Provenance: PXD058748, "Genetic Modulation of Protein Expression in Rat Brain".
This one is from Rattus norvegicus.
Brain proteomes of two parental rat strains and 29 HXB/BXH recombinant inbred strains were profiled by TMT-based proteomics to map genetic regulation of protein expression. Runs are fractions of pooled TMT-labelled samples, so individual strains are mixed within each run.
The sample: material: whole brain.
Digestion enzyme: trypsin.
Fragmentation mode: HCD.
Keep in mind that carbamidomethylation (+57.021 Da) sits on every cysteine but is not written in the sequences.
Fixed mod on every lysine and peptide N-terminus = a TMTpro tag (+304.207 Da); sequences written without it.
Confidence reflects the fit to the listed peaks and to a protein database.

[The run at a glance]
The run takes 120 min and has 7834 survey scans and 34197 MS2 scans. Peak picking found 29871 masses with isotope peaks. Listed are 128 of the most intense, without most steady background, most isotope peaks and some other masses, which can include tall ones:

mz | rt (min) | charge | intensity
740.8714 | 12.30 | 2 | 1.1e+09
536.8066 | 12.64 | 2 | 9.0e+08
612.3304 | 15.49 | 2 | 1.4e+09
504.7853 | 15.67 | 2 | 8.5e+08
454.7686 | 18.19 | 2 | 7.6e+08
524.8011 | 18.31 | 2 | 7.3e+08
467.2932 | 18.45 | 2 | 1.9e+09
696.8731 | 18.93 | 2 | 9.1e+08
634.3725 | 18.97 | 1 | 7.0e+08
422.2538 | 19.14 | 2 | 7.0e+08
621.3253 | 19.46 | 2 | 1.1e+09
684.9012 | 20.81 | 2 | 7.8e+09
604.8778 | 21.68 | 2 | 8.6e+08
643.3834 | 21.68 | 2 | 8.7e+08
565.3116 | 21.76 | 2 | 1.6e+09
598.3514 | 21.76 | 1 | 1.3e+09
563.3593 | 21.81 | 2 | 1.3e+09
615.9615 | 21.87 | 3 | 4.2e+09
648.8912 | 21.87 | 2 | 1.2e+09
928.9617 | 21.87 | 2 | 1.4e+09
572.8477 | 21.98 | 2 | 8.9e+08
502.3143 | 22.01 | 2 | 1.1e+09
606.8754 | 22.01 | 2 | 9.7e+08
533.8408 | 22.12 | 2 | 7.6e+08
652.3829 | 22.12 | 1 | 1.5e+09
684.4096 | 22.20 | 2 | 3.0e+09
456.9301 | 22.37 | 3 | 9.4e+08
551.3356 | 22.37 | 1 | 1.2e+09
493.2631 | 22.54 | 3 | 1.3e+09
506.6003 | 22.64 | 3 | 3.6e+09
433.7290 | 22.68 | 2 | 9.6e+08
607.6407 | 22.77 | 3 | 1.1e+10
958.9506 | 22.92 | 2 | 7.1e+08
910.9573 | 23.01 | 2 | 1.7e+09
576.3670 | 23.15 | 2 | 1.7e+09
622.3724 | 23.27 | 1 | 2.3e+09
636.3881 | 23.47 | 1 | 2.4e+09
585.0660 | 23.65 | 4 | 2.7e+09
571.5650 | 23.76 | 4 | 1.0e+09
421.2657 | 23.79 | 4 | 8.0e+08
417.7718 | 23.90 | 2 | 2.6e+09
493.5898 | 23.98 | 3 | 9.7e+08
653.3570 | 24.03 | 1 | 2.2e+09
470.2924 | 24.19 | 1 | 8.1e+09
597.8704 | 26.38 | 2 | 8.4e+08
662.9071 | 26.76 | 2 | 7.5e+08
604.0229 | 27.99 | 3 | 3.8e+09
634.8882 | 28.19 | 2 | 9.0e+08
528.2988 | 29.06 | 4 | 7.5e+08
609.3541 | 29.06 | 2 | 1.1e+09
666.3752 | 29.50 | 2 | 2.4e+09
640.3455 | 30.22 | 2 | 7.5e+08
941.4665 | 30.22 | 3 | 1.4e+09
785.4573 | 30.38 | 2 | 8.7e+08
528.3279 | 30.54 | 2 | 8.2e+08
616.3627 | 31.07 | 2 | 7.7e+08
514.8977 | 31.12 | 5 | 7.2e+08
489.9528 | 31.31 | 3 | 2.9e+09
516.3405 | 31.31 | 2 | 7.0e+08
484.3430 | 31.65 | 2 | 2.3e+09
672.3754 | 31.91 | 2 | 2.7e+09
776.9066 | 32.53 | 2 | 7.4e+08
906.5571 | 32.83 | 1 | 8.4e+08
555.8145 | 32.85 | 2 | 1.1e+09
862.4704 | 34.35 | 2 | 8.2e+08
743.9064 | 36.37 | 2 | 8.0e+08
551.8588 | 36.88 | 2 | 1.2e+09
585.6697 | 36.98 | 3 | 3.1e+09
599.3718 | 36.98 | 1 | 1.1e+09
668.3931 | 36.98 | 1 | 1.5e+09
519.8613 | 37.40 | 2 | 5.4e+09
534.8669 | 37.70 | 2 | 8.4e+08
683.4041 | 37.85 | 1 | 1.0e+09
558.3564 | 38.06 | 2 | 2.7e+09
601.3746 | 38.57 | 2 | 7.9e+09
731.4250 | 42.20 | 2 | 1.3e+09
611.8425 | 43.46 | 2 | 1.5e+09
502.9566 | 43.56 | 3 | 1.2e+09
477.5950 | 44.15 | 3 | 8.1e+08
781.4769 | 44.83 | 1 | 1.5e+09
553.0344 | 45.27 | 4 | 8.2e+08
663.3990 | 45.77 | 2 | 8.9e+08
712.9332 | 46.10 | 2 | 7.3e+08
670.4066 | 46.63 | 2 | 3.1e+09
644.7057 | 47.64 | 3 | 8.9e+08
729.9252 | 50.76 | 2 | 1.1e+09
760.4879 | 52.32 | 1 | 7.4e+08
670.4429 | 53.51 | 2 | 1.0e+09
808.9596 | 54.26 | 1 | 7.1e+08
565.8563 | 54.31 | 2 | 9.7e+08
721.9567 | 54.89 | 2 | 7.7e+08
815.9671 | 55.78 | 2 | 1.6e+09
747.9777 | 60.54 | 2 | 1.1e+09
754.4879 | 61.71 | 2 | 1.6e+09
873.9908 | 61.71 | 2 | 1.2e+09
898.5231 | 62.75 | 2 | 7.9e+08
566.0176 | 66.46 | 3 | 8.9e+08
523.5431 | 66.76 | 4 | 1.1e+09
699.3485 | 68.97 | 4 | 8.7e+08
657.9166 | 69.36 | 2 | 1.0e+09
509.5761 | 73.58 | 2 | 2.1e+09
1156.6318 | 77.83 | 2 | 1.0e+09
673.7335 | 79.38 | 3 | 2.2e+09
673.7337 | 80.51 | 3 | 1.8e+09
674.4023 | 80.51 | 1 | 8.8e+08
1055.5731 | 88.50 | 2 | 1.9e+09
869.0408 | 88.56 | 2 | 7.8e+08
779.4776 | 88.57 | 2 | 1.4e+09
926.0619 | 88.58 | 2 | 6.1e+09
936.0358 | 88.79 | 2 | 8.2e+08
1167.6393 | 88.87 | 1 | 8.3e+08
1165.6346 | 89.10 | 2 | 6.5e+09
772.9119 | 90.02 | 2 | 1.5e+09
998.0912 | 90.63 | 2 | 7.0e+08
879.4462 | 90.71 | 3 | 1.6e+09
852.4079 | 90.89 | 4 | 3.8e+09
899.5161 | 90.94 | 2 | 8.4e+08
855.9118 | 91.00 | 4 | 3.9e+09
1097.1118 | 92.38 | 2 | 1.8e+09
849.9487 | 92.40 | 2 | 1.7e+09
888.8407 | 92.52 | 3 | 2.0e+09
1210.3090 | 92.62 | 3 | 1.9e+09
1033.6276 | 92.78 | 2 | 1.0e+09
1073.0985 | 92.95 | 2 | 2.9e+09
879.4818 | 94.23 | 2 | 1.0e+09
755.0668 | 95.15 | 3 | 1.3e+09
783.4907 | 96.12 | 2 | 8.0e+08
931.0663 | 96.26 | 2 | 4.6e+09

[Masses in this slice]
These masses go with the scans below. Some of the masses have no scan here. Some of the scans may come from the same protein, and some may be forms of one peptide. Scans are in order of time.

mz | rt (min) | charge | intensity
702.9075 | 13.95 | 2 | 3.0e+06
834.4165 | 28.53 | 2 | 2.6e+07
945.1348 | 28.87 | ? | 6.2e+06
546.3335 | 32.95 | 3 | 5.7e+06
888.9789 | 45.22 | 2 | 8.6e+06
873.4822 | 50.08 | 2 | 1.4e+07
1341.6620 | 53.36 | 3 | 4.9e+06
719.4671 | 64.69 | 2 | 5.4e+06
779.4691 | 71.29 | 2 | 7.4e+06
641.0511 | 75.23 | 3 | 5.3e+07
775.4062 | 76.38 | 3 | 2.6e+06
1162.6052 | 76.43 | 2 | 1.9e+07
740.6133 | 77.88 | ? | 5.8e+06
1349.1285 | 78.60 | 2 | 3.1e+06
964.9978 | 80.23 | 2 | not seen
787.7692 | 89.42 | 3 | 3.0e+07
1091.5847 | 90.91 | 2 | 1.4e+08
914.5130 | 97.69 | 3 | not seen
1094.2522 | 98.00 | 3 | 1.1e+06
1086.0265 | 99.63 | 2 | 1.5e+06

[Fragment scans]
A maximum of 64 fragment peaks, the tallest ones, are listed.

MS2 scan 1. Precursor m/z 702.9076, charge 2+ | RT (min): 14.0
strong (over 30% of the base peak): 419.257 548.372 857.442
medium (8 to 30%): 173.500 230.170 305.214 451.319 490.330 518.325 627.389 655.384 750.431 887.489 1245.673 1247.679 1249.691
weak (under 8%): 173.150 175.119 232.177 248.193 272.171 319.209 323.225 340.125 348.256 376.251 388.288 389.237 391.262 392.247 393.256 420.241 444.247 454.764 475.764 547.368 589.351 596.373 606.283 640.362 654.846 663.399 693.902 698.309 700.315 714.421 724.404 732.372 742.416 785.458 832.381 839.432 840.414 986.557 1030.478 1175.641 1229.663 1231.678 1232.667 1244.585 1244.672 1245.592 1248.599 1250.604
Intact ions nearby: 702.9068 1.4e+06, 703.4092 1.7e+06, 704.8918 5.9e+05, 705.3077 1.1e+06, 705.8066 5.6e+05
Sequences that fit:
1. NVHSDPK (99%)
Protein: LMBR1 domain containing 2 (Lmbrd2, D3ZUP8)
Fragment matches: 305.214 tag ion; 340.125 internal HSD; 391.262 a1; 419.257 b1; 444.247 y5²⁺; 451.319 y1; 490.330 a2; 518.325 b2; 548.372 y2; 627.389 a3; 655.384 b3; 663.399 y3; 693.902 precursor-H2O²⁺; 714.421 a4; 724.404 b4-H2O; 742.416 b4; 750.431 y4; 839.432 b5-H2O; 840.414 b5-NH3; 857.442 b5; 887.489 y5; 986.557 y6

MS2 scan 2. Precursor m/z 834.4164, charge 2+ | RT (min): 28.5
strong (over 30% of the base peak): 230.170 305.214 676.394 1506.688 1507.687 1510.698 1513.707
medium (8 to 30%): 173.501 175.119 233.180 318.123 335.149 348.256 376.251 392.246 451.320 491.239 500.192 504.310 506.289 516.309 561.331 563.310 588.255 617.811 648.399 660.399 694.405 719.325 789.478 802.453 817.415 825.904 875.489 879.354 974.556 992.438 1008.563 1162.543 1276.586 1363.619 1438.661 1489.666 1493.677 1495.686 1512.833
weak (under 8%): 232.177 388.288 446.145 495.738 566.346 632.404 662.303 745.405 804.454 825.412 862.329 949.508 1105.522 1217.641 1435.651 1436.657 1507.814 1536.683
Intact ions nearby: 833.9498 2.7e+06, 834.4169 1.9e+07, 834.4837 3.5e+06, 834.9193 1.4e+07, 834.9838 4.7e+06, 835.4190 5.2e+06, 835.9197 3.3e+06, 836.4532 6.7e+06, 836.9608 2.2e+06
Sequences that fit:
1. SNGLICGGNGVCR (99%)
Protein: Integrin beta (Itgb1, A0ABK0LKB1)
Fragment matches: 175.119 y1; 305.214 tag ion; 318.123 y2-NH3; 335.149 y2; 392.246 b1; 491.239 y4; 506.289 b2; 563.310 b3; 588.255 y5-NH3; 648.399 a4; 662.303 y6; 676.394 b4; 719.325 y7; 789.478 b5; 825.412 precursor-H2O²⁺; 825.904 precursor-NH3²⁺; 862.329 y8-NH3; 879.354 y8; 949.508 b6; 992.438 y9; 1105.522 y10; 1162.543 y11; 1276.586 y12

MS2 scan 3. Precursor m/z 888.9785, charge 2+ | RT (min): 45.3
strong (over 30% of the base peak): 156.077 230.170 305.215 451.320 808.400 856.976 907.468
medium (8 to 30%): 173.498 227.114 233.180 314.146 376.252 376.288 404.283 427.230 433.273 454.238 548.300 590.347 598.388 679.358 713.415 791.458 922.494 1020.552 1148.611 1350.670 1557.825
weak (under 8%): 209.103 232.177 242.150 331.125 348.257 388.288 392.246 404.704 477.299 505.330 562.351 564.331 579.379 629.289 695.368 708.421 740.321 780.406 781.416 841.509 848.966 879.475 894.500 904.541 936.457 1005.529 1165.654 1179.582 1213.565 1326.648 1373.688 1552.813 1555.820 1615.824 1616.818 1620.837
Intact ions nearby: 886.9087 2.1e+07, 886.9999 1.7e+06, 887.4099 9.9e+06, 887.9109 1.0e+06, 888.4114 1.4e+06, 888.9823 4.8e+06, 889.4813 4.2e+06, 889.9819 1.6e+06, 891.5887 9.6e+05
Sequences that fit:
1. QDFNLM[Oxidation]EQK (85%)
2. something else (15%)
Protein: Beta-adducin (Add2, Q05764)
Fragment matches: 305.215 tag ion; 433.273 b1; 451.320 y1; 548.300 b2; 562.351 y2-NH3; 579.379 y2; 695.368 b3; 708.421 y3; 791.458 y4-CH4SO; 856.976 precursor-CH4SO²⁺; 894.500 a5; 904.541 y5-CH4SO; 922.494 b5; 1005.529 b6-CH4SO; 1165.654 y7-CH4SO

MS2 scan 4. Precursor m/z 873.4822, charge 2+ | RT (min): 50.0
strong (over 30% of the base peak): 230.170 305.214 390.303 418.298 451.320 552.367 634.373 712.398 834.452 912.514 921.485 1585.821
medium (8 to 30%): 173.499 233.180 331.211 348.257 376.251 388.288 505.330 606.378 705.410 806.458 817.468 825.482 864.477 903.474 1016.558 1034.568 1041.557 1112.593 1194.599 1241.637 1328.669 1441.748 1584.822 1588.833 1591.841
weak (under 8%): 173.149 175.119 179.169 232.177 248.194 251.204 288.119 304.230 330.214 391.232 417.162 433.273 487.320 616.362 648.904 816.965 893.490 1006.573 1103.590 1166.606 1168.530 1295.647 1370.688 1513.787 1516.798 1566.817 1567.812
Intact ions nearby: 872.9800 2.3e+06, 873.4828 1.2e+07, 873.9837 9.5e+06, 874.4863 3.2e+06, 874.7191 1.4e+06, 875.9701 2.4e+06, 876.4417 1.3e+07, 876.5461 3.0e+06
Sequences that fit:
1. ISEAESLCTK (99%)
Protein: SKI3 subunit of superkiller complex (Skic3, D3ZL50)
Fragment matches: 288.119 internal SEA; 305.214 tag ion; 390.303 a1; 417.162 internal SEAE; 418.298 b1; 451.320 y1; 487.320 b2-H2O; 505.330 b2; 552.367 y2; 606.378 a3; 616.362 b3-H2O; 634.373 b3; 705.410 b4; 712.398 y3; 806.458 a5; 825.482 y4; 834.452 b5; 864.477 precursor-H2O²⁺; 893.490 a6; 903.474 b6-H2O; 912.514 y5; 921.485 b6; 1006.573 a7; 1016.558 b7-H2O; 1034.568 b7; 1041.557 y6; 1112.593 y7; 1166.606 a8; 1194.599 b8; 1241.637 y8; 1295.647 b9; 1328.669 y9

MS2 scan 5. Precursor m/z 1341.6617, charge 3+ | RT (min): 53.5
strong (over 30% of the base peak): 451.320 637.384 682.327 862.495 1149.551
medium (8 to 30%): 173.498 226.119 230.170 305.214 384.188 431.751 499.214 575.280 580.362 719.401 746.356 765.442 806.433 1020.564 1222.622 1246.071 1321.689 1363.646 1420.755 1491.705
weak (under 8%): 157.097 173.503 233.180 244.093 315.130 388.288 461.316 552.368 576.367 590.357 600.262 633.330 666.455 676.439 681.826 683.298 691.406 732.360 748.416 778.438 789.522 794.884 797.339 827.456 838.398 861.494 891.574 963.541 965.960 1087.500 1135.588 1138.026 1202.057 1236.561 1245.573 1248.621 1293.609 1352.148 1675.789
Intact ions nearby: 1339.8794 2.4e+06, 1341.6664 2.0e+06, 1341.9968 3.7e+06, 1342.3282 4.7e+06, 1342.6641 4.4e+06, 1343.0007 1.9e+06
Sequences that fit:
1. REESPMDVDQPSPSAQDTQSIVVSDGTPQGEK (99%)
Protein: E3 ubiquitin-protein ligase HUWE1 (Huwe1, P51593)
Fragment matches: 226.119 internal QP; 244.093 internal DQ; 305.214 tag ion; 315.130 internal AQD; 384.188 internal PSAQ; 431.751 y5²⁺; 451.320 y1; 461.316 b1; 499.214 internal PSAQD; 575.280 b7²⁺; 580.362 y2; 590.357 b2; 600.262 internal PSAQDT; 637.384 y3; 682.327 b9²⁺; 691.406 a3; 719.401 b3; 746.356 b10²⁺; 748.416 y4-NH3; 765.442 y4; 778.438 a4; 794.884 b11²⁺; 806.433 b4; 838.398 b12²⁺; 862.495 y5; 963.541 y6; 965.960 b15²⁺; 1020.564 y7; 1087.500 b17²⁺; 1135.588 y8; 1138.026 b18²⁺; 1149.551 b7; 1202.057 b19²⁺; 1222.622 y9; 1236.561 b20-H2O²⁺; 1245.573 b20²⁺; 1246.071 b20²⁺ isotope; 1248.621 b8; 1293.609 b21-NH3²⁺; 1321.689 y10; 1363.646 b9; 1420.755 y11; 1491.705 b10; 1675.789 b12

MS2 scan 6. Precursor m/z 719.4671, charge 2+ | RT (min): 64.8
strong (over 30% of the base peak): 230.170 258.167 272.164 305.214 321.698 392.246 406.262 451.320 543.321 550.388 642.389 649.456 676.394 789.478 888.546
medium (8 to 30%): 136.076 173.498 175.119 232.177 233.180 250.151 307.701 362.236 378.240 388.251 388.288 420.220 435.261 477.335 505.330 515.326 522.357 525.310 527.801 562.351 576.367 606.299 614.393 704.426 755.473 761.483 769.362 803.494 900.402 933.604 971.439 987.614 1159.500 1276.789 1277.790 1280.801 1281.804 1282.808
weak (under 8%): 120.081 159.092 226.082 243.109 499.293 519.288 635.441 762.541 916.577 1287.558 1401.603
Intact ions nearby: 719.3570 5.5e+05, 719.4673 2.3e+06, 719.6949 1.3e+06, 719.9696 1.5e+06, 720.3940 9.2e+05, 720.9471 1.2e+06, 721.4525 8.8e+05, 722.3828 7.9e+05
Sequences that fit:
1. SLGNIVVK (99%)
Protein: Acyl-CoA synthetase short-chain family member 3, mitochondrial (Acss3, A0A0G2K047)
Fragment matches: 305.214 tag ion; 392.246 b1; 451.320 y1; 477.335 a2; 505.330 b2; 550.388 y2; 562.351 b3; 649.456 y3; 676.394 b4; 761.483 a5; 762.541 y4; 789.478 b5; 888.546 b6; 916.577 y6-NH3; 933.604 y6; 987.614 b7

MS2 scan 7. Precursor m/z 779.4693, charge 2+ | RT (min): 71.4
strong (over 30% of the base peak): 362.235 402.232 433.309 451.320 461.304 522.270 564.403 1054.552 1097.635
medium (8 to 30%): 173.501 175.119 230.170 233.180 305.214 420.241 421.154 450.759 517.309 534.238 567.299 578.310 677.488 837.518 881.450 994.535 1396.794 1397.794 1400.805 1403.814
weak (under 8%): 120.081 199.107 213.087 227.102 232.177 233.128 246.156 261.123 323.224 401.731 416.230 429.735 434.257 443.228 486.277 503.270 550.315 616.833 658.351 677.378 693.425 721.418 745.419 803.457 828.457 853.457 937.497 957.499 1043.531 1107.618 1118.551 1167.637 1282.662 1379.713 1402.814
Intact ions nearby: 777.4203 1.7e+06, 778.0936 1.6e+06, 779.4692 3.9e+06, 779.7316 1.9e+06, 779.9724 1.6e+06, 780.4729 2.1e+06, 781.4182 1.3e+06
Sequences that fit:
1. GVPYCIIK (99%)
Protein: Large ribosomal subunit protein eL8 (Rpl7a, P62425)
Fragment matches: 305.214 tag ion; 362.235 b1; 421.154 internal PYC; 433.309 a2; 451.320 y1; 461.304 b2; 534.238 internal PYCI; 564.403 y2; 677.488 y3; 693.425 a4; 721.418 b4; 837.518 y4; 853.457 a5; 881.450 b5; 994.535 b6; 1097.635 y6; 1107.618 b7

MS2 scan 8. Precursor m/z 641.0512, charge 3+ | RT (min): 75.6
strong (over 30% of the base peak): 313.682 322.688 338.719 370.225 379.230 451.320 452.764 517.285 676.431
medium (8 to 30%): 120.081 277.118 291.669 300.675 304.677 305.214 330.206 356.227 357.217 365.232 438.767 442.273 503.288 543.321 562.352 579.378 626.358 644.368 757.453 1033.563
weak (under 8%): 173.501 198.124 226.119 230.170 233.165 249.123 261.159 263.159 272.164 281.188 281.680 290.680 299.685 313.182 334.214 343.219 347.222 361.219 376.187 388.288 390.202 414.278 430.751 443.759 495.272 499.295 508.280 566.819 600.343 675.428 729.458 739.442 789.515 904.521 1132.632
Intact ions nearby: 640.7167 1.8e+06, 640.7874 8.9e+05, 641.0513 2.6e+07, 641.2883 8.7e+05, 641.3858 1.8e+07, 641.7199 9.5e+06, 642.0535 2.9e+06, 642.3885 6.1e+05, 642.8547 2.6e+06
Sequences that fit:
1. HTTIFEVLPQK (99%)
Protein: Serotransferrin (Tf, P12346)
Fragment matches: 120.081 immonium F; 198.124 internal PQ-CO; 226.119 internal PQ; 233.165 internal IF-CO; 249.123 internal FE-CO; 261.159 internal IF; 263.159 b2-H2O²⁺; 272.164 b2²⁺; 277.118 internal FE; 281.680 y2-NH3²⁺; 305.214 tag ion; 313.682 b3-H2O²⁺; 322.688 b3²⁺; 330.206 y3-NH3²⁺; 338.719 y3²⁺; 370.225 b4-H2O²⁺; 376.187 internal FEV; 379.230 b4²⁺; 390.202 internal IFE; 414.278 a1; 442.273 b1; 443.759 b5-H2O²⁺; 451.320 y1; 452.764 b5²⁺; 508.280 b6-H2O²⁺; 517.285 b6²⁺; 543.321 b2; 562.352 y2-NH3; 566.819 b7²⁺; 579.378 y2; 626.358 b3-H2O; 644.368 b3; 676.431 y3; 729.458 a4; 739.442 b4-H2O; 757.453 b4; 789.515 y4; 904.521 b5; 1033.563 b6; 1132.632 b7

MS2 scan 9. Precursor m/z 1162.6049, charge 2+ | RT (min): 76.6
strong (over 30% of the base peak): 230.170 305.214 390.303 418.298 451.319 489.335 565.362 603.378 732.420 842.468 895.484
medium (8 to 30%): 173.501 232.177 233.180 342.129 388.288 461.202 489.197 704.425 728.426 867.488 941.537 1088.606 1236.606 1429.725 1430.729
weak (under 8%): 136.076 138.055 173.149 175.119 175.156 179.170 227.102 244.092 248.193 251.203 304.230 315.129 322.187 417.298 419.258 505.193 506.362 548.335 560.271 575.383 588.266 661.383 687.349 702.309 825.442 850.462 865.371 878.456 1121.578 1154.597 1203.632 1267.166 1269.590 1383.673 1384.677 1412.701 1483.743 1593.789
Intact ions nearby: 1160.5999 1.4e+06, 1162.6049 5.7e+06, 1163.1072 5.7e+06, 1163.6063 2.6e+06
Sequences that fit:
1. IANEYPEDFVNYNK (99%)
Protein: Inactive phospholipase C-like protein 1 (Plcl1, Q62688)
Fragment matches: 136.076 immonium Y; 227.102 internal PE; 244.092 internal NE; 305.214 tag ion; 315.129 internal ANE; 342.129 internal PED; 390.303 a1; 418.298 b1; 451.319 y1; 489.197 internal PEDF; 489.335 b2; 505.193 internal YPED; 548.335 y2-NH3; 565.362 y2; 575.383 a3; 588.266 internal PEDFV; 603.378 b3; 702.309 internal PEDFVN; 704.425 a4; 728.426 y3; 732.420 b4; 825.442 y4-NH3; 842.468 y4; 867.488 a5; 878.456 b5-NH3; 895.484 b5; 941.537 y5; 1088.606 y6; 1121.578 b7; 1203.632 y7; 1236.606 b8; 1383.673 b9; 1384.677 b9 isotope; 1412.701 y9-NH3; 1429.725 y9

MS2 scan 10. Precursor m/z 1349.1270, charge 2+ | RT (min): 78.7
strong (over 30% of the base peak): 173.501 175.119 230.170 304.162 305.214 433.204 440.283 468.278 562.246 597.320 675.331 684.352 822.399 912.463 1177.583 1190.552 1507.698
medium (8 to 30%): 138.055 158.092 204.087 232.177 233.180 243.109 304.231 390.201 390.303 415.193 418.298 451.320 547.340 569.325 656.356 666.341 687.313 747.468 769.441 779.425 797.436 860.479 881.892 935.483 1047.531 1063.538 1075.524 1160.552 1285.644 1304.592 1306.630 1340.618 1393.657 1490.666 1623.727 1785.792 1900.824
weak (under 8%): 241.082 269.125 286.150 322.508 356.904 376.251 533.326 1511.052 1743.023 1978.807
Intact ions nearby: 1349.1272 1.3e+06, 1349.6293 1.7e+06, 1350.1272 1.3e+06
Sequences that fit:
1. YESLDYDNSENQLFLEEER (99%)
Protein: H(+)/Cl(-) exchange transporter 7 (Clcn7, P51799)
Fragment matches: 158.092 y1-NH3; 175.119 y1; 243.109 internal NQ; 286.150 y2-H2O; 304.162 y2; 305.214 tag ion; 390.201 internal FLE; 415.193 y3-H2O; 433.204 y3; 440.283 a1; 468.278 b1; 562.246 y4; 569.325 a2; 597.320 b2; 656.356 a3; 666.341 b3-H2O; 675.331 y5; 684.352 b3; 769.441 a4; 779.425 b4-H2O; 797.436 b4; 822.399 y6; 912.463 b5; 935.483 y7; 1047.531 a6; 1063.538 y8; 1075.524 b6; 1160.552 y9-NH3; 1177.583 y9; 1190.552 b7; 1304.592 b8; 1306.630 y10; 1340.618 precursor-NH3²⁺; 1393.657 y11; 1490.666 y12-NH3; 1507.698 y12; 1785.792 y14; 1900.824 y15

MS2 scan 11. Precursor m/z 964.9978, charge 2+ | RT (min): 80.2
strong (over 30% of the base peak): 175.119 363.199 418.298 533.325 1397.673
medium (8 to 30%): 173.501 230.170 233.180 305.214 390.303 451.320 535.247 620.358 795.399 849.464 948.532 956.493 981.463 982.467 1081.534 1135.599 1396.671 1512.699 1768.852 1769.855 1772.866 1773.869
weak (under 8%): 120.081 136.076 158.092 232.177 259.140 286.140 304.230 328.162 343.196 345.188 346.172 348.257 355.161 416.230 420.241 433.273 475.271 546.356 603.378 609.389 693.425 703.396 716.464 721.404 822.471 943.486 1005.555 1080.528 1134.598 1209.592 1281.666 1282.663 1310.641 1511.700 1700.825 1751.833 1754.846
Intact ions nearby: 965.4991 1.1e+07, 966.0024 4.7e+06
Sequences that fit:
1. LDSTQVGEFLGDSTR (99%)
Protein: Brefeldin A-inhibited guanine nucleotide-exchange protein 2 (Arfgef2, Q7TSU1)
Fragment matches: 120.081 immonium F; 158.092 y1-NH3; 175.119 y1; 259.140 y2-NH3; 286.140 internal VGE; 305.214 tag ion; 345.188 y3-H2O; 346.172 y3-NH3; 363.199 y3; 390.303 a1; 418.298 b1; 533.325 b2; 535.247 y5; 620.358 b3; 703.396 b4-H2O; 721.404 b4; 795.399 y7; 849.464 b5; 948.532 b6; 956.493 precursor-NH3²⁺; 981.463 y9; 1005.555 b7; 1080.528 y10; 1134.598 b8; 1135.599 b8 isotope; 1281.666 b9; 1282.663 b9 isotope; 1396.671 y13; 1511.700 y14

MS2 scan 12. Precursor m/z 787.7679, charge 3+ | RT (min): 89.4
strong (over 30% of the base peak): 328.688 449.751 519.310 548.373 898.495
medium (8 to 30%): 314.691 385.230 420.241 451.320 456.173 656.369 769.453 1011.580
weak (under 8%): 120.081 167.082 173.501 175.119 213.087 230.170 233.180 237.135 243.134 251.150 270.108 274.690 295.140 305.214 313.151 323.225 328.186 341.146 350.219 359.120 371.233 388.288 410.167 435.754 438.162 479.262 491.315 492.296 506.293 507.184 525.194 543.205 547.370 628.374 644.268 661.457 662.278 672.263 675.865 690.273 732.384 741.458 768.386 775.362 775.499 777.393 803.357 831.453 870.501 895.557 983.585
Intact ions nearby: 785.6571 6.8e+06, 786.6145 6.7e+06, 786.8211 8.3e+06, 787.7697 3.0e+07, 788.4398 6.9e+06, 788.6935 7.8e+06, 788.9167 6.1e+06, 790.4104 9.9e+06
Sequences that fit:
1. DVHLEIPDGADSFIPK (99%)
Protein: RAB11-binding protein RELCH (Relch, A0A8I6ARP7)
Fragment matches: 120.081 immonium F; 213.087 internal PD; 237.135 internal VH; 243.134 internal LE; 251.150 internal HL; 270.108 internal PDG; 274.690 y2²⁺; 305.214 tag ion; 328.688 b3²⁺; 341.146 internal PDGA; 350.219 internal VHL; 359.120 internal DGAD; 385.230 b4²⁺; 420.241 b1; 449.751 b5²⁺; 451.320 y1; 456.173 internal PDGAD; 479.262 internal VHLE; 491.315 a2; 506.293 b6²⁺; 519.310 b2; 543.205 internal PDGADS; 548.373 y2; 628.374 a3; 656.369 b3; 661.457 y3; 675.865 y10²⁺; 741.458 a4; 768.386 b12-H2O²⁺; 769.453 b4; 777.393 b12²⁺; 870.501 a5; 895.557 y5; 898.495 b5; 983.585 a6; 1011.580 b6

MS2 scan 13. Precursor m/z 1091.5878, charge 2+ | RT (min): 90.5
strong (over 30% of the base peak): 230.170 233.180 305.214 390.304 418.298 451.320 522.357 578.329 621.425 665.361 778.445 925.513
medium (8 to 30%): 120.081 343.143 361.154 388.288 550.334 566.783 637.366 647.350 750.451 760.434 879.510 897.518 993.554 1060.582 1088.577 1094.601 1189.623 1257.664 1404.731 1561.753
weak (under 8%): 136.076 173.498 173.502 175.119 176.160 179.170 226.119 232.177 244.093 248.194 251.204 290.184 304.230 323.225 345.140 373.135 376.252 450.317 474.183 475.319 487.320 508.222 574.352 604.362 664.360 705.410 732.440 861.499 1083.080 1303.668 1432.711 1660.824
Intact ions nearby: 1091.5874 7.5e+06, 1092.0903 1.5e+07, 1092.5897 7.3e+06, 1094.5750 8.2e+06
Sequences that fit:
1. LCSLFYTNEEVAK (99%)
Protein: Matrin-3 (Matr3, P43244)
Fragment matches: 120.081 immonium F; 136.076 immonium Y; 244.093 internal NE; 305.214 tag ion; 343.143 internal CSL-H2O; 345.140 internal TNE; 361.154 internal CSL; 373.135 internal NEE; 390.304 a1; 418.298 b1; 451.320 y1; 474.183 internal TNEE; 508.222 internal CSLF; 522.357 y2; 550.334 a2; 578.329 b2; 621.425 y3; 637.366 a3; 647.350 b3-H2O; 665.361 b3; 750.451 a4; 760.434 b4-H2O; 778.445 b4; 861.499 y5-H2O; 879.510 y5; 897.518 a5; 925.513 b5; 993.554 y6; 1060.582 a6; 1083.080 precursor-NH3²⁺; 1088.577 b6; 1094.601 y7; 1189.623 b7; 1257.664 y8; 1303.668 b8; 1404.731 y9; 1432.711 b9; 1561.753 b10; 1660.824 b11

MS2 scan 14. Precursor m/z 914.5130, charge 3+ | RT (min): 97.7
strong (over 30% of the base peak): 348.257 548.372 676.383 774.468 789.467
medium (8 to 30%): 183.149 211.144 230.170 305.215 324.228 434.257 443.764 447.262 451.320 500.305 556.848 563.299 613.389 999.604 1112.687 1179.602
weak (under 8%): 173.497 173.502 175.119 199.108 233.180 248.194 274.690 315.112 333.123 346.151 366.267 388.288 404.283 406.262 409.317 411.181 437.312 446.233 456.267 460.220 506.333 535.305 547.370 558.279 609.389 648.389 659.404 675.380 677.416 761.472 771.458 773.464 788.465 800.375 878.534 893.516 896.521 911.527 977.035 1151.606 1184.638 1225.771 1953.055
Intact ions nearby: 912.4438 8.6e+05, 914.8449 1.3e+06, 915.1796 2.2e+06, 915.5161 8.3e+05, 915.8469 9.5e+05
Sequences that fit:
1. EELIPLILCTACLHPEPK (99%)
Protein: RAB11-binding protein RELCH (Relch, A0A8I6ARP7)
Fragment matches: 183.149 internal IP-CO; 211.144 internal IP; 274.690 y2²⁺; 305.215 tag ion; 315.112 internal CTA-H2O; 324.228 internal LIP; 333.123 internal CTA; 406.262 a1; 411.181 internal CLH; 434.257 b1; 437.312 internal LIPL; 447.262 y5-H2O²⁺; 451.320 y1; 456.267 y5²⁺; 535.305 a2; 548.372 y2; 563.299 b2; 648.389 a3; 659.404 y3-H2O; 676.383 b3; 677.416 y3; 761.472 a4; 771.458 b4-H2O; 774.468 y4; 789.467 b4; 893.516 y5-H2O; 911.527 y5; 977.035 y14²⁺; 999.604 b6; 1112.687 b7; 1184.638 y7; 1225.771 b8; 1953.055 y14

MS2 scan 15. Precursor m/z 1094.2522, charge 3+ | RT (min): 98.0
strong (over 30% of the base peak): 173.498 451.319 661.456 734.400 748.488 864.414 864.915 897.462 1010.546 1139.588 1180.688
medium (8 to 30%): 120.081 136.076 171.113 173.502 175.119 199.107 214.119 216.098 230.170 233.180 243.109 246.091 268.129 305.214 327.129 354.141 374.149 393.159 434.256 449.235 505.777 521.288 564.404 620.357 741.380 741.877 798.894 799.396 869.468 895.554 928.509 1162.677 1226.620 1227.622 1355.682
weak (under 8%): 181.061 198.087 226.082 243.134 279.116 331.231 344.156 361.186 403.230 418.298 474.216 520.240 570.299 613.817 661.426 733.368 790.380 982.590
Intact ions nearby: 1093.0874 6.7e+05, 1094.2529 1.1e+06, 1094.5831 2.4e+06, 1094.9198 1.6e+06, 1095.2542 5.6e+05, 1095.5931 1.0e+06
Sequences that fit:
1. ESVNYLESQQNMFLIPTSFSPLK (99%)
Protein: Nipsnap homolog 3A (C. elegans) (Nipsnap3b, A0A8I6G695)
Fragment matches: 120.081 immonium F; 136.076 immonium Y; 171.113 internal PT-CO; 198.087 internal SQ-H2O; 199.107 internal PT; 214.119 internal VN; 216.098 internal SQ; 243.109 internal QN; 243.134 internal LE; 246.091 internal NM; 279.116 internal MF; 305.214 tag ion; 331.231 y3²⁺; 344.156 internal SQQ; 374.149 internal QNM; 393.159 internal NMF; 434.256 b1; 451.319 y1; 520.240 internal NYLE; 521.288 b2; 564.404 y2; 620.357 b3; 661.456 y3; 734.400 b4; 748.488 y4; 869.468 a5; 895.554 y5; 897.462 b5; 982.590 y6; 1010.546 b6; 1139.588 b7; 1162.677 y8-H2O; 1180.688 y8; 1226.620 b8; 1227.622 b8 isotope

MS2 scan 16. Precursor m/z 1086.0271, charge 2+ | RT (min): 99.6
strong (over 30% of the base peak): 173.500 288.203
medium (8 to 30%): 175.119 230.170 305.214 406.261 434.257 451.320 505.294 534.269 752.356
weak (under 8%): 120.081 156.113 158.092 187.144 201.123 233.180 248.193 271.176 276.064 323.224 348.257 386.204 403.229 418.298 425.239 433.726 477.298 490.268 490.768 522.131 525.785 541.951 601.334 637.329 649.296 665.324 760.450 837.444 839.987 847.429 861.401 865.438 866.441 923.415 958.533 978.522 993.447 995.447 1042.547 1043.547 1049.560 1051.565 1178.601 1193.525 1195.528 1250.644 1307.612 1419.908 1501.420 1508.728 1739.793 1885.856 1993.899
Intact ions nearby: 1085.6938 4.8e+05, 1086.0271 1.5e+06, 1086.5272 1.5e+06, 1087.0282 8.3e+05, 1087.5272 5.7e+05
Sequences that fit:
1. EACSILAEALCDMDIR (99%)
Protein: Protein phosphatase 1 regulatory subunit (Ppp1r12b, A6ICC9)
Fragment matches: 158.092 y1-NH3; 175.119 y1; 201.123 internal SI; 271.176 y2-NH3; 276.064 internal CD; 288.203 y2; 305.214 tag ion; 386.204 y3-NH3; 403.229 y3; 406.261 a1; 434.257 b1; 477.298 a2; 505.294 b2; 522.131 internal CDMD; 534.269 y4; 637.329 a3; 649.296 y5; 665.324 b3; 752.356 b4; 837.444 a5; 847.429 b5-H2O; 865.438 b5; 978.522 b6; 993.447 y8; 1049.560 b7; 1178.601 b8; 1193.525 y10

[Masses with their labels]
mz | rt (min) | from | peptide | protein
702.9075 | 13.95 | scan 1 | NVHSDPK | Lmbrd2
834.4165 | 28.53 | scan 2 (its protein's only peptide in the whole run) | SNGLICGGNGVCR | Itgb1 (rests on one peptide)
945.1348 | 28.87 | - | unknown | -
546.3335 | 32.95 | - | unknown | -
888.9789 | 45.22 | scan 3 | QDFNLM[Oxidation]EQK | Add2
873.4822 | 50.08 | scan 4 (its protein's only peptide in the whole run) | ISEAESLCTK | Skic3 (rests on one peptide)
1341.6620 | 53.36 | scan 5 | REESPMDVDQPSPSAQDTQSIVVSDGTPQGEK | Huwe1
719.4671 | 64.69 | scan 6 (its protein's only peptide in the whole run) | SLGNIVVK | Acss3 (rests on one peptide)
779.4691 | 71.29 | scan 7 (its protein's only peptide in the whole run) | GVPYCIIK | Rpl7a (rests on one peptide)
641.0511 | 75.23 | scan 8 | HTTIFEVLPQK | Tf
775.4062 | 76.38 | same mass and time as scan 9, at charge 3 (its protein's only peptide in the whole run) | IANEYPEDFVNYNK | Plcl1 (rests on one peptide)
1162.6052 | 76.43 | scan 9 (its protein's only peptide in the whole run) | IANEYPEDFVNYNK | Plcl1 (rests on one peptide)
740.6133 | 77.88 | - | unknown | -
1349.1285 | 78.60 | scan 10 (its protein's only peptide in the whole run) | YESLDYDNSENQLFLEEER | Clcn7 (rests on one peptide)
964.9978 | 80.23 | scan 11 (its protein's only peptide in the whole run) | LDSTQVGEFLGDSTR | Arfgef2 (rests on one peptide)
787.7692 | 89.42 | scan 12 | DVHLEIPDGADSFIPK | Relch
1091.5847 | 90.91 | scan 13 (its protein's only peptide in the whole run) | LCSLFYTNEEVAK | Matr3 (rests on one peptide)
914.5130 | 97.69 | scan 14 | EELIPLILCTACLHPEPK | Relch
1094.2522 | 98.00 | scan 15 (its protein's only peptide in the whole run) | ESVNYLESQQNMFLIPTSFSPLK | Nipsnap3b (rests on one peptide)
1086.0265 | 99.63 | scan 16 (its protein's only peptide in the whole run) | EACSILAEALCDMDIR | Ppp1r12b (rests on one peptide)

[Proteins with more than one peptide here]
- Scans 12 and 14: 2 peptides of RAB11-binding protein RELCH (Relch, A0A8I6ARP7). These scans cover residues 437-452 and 542-559 of its 1218 residues.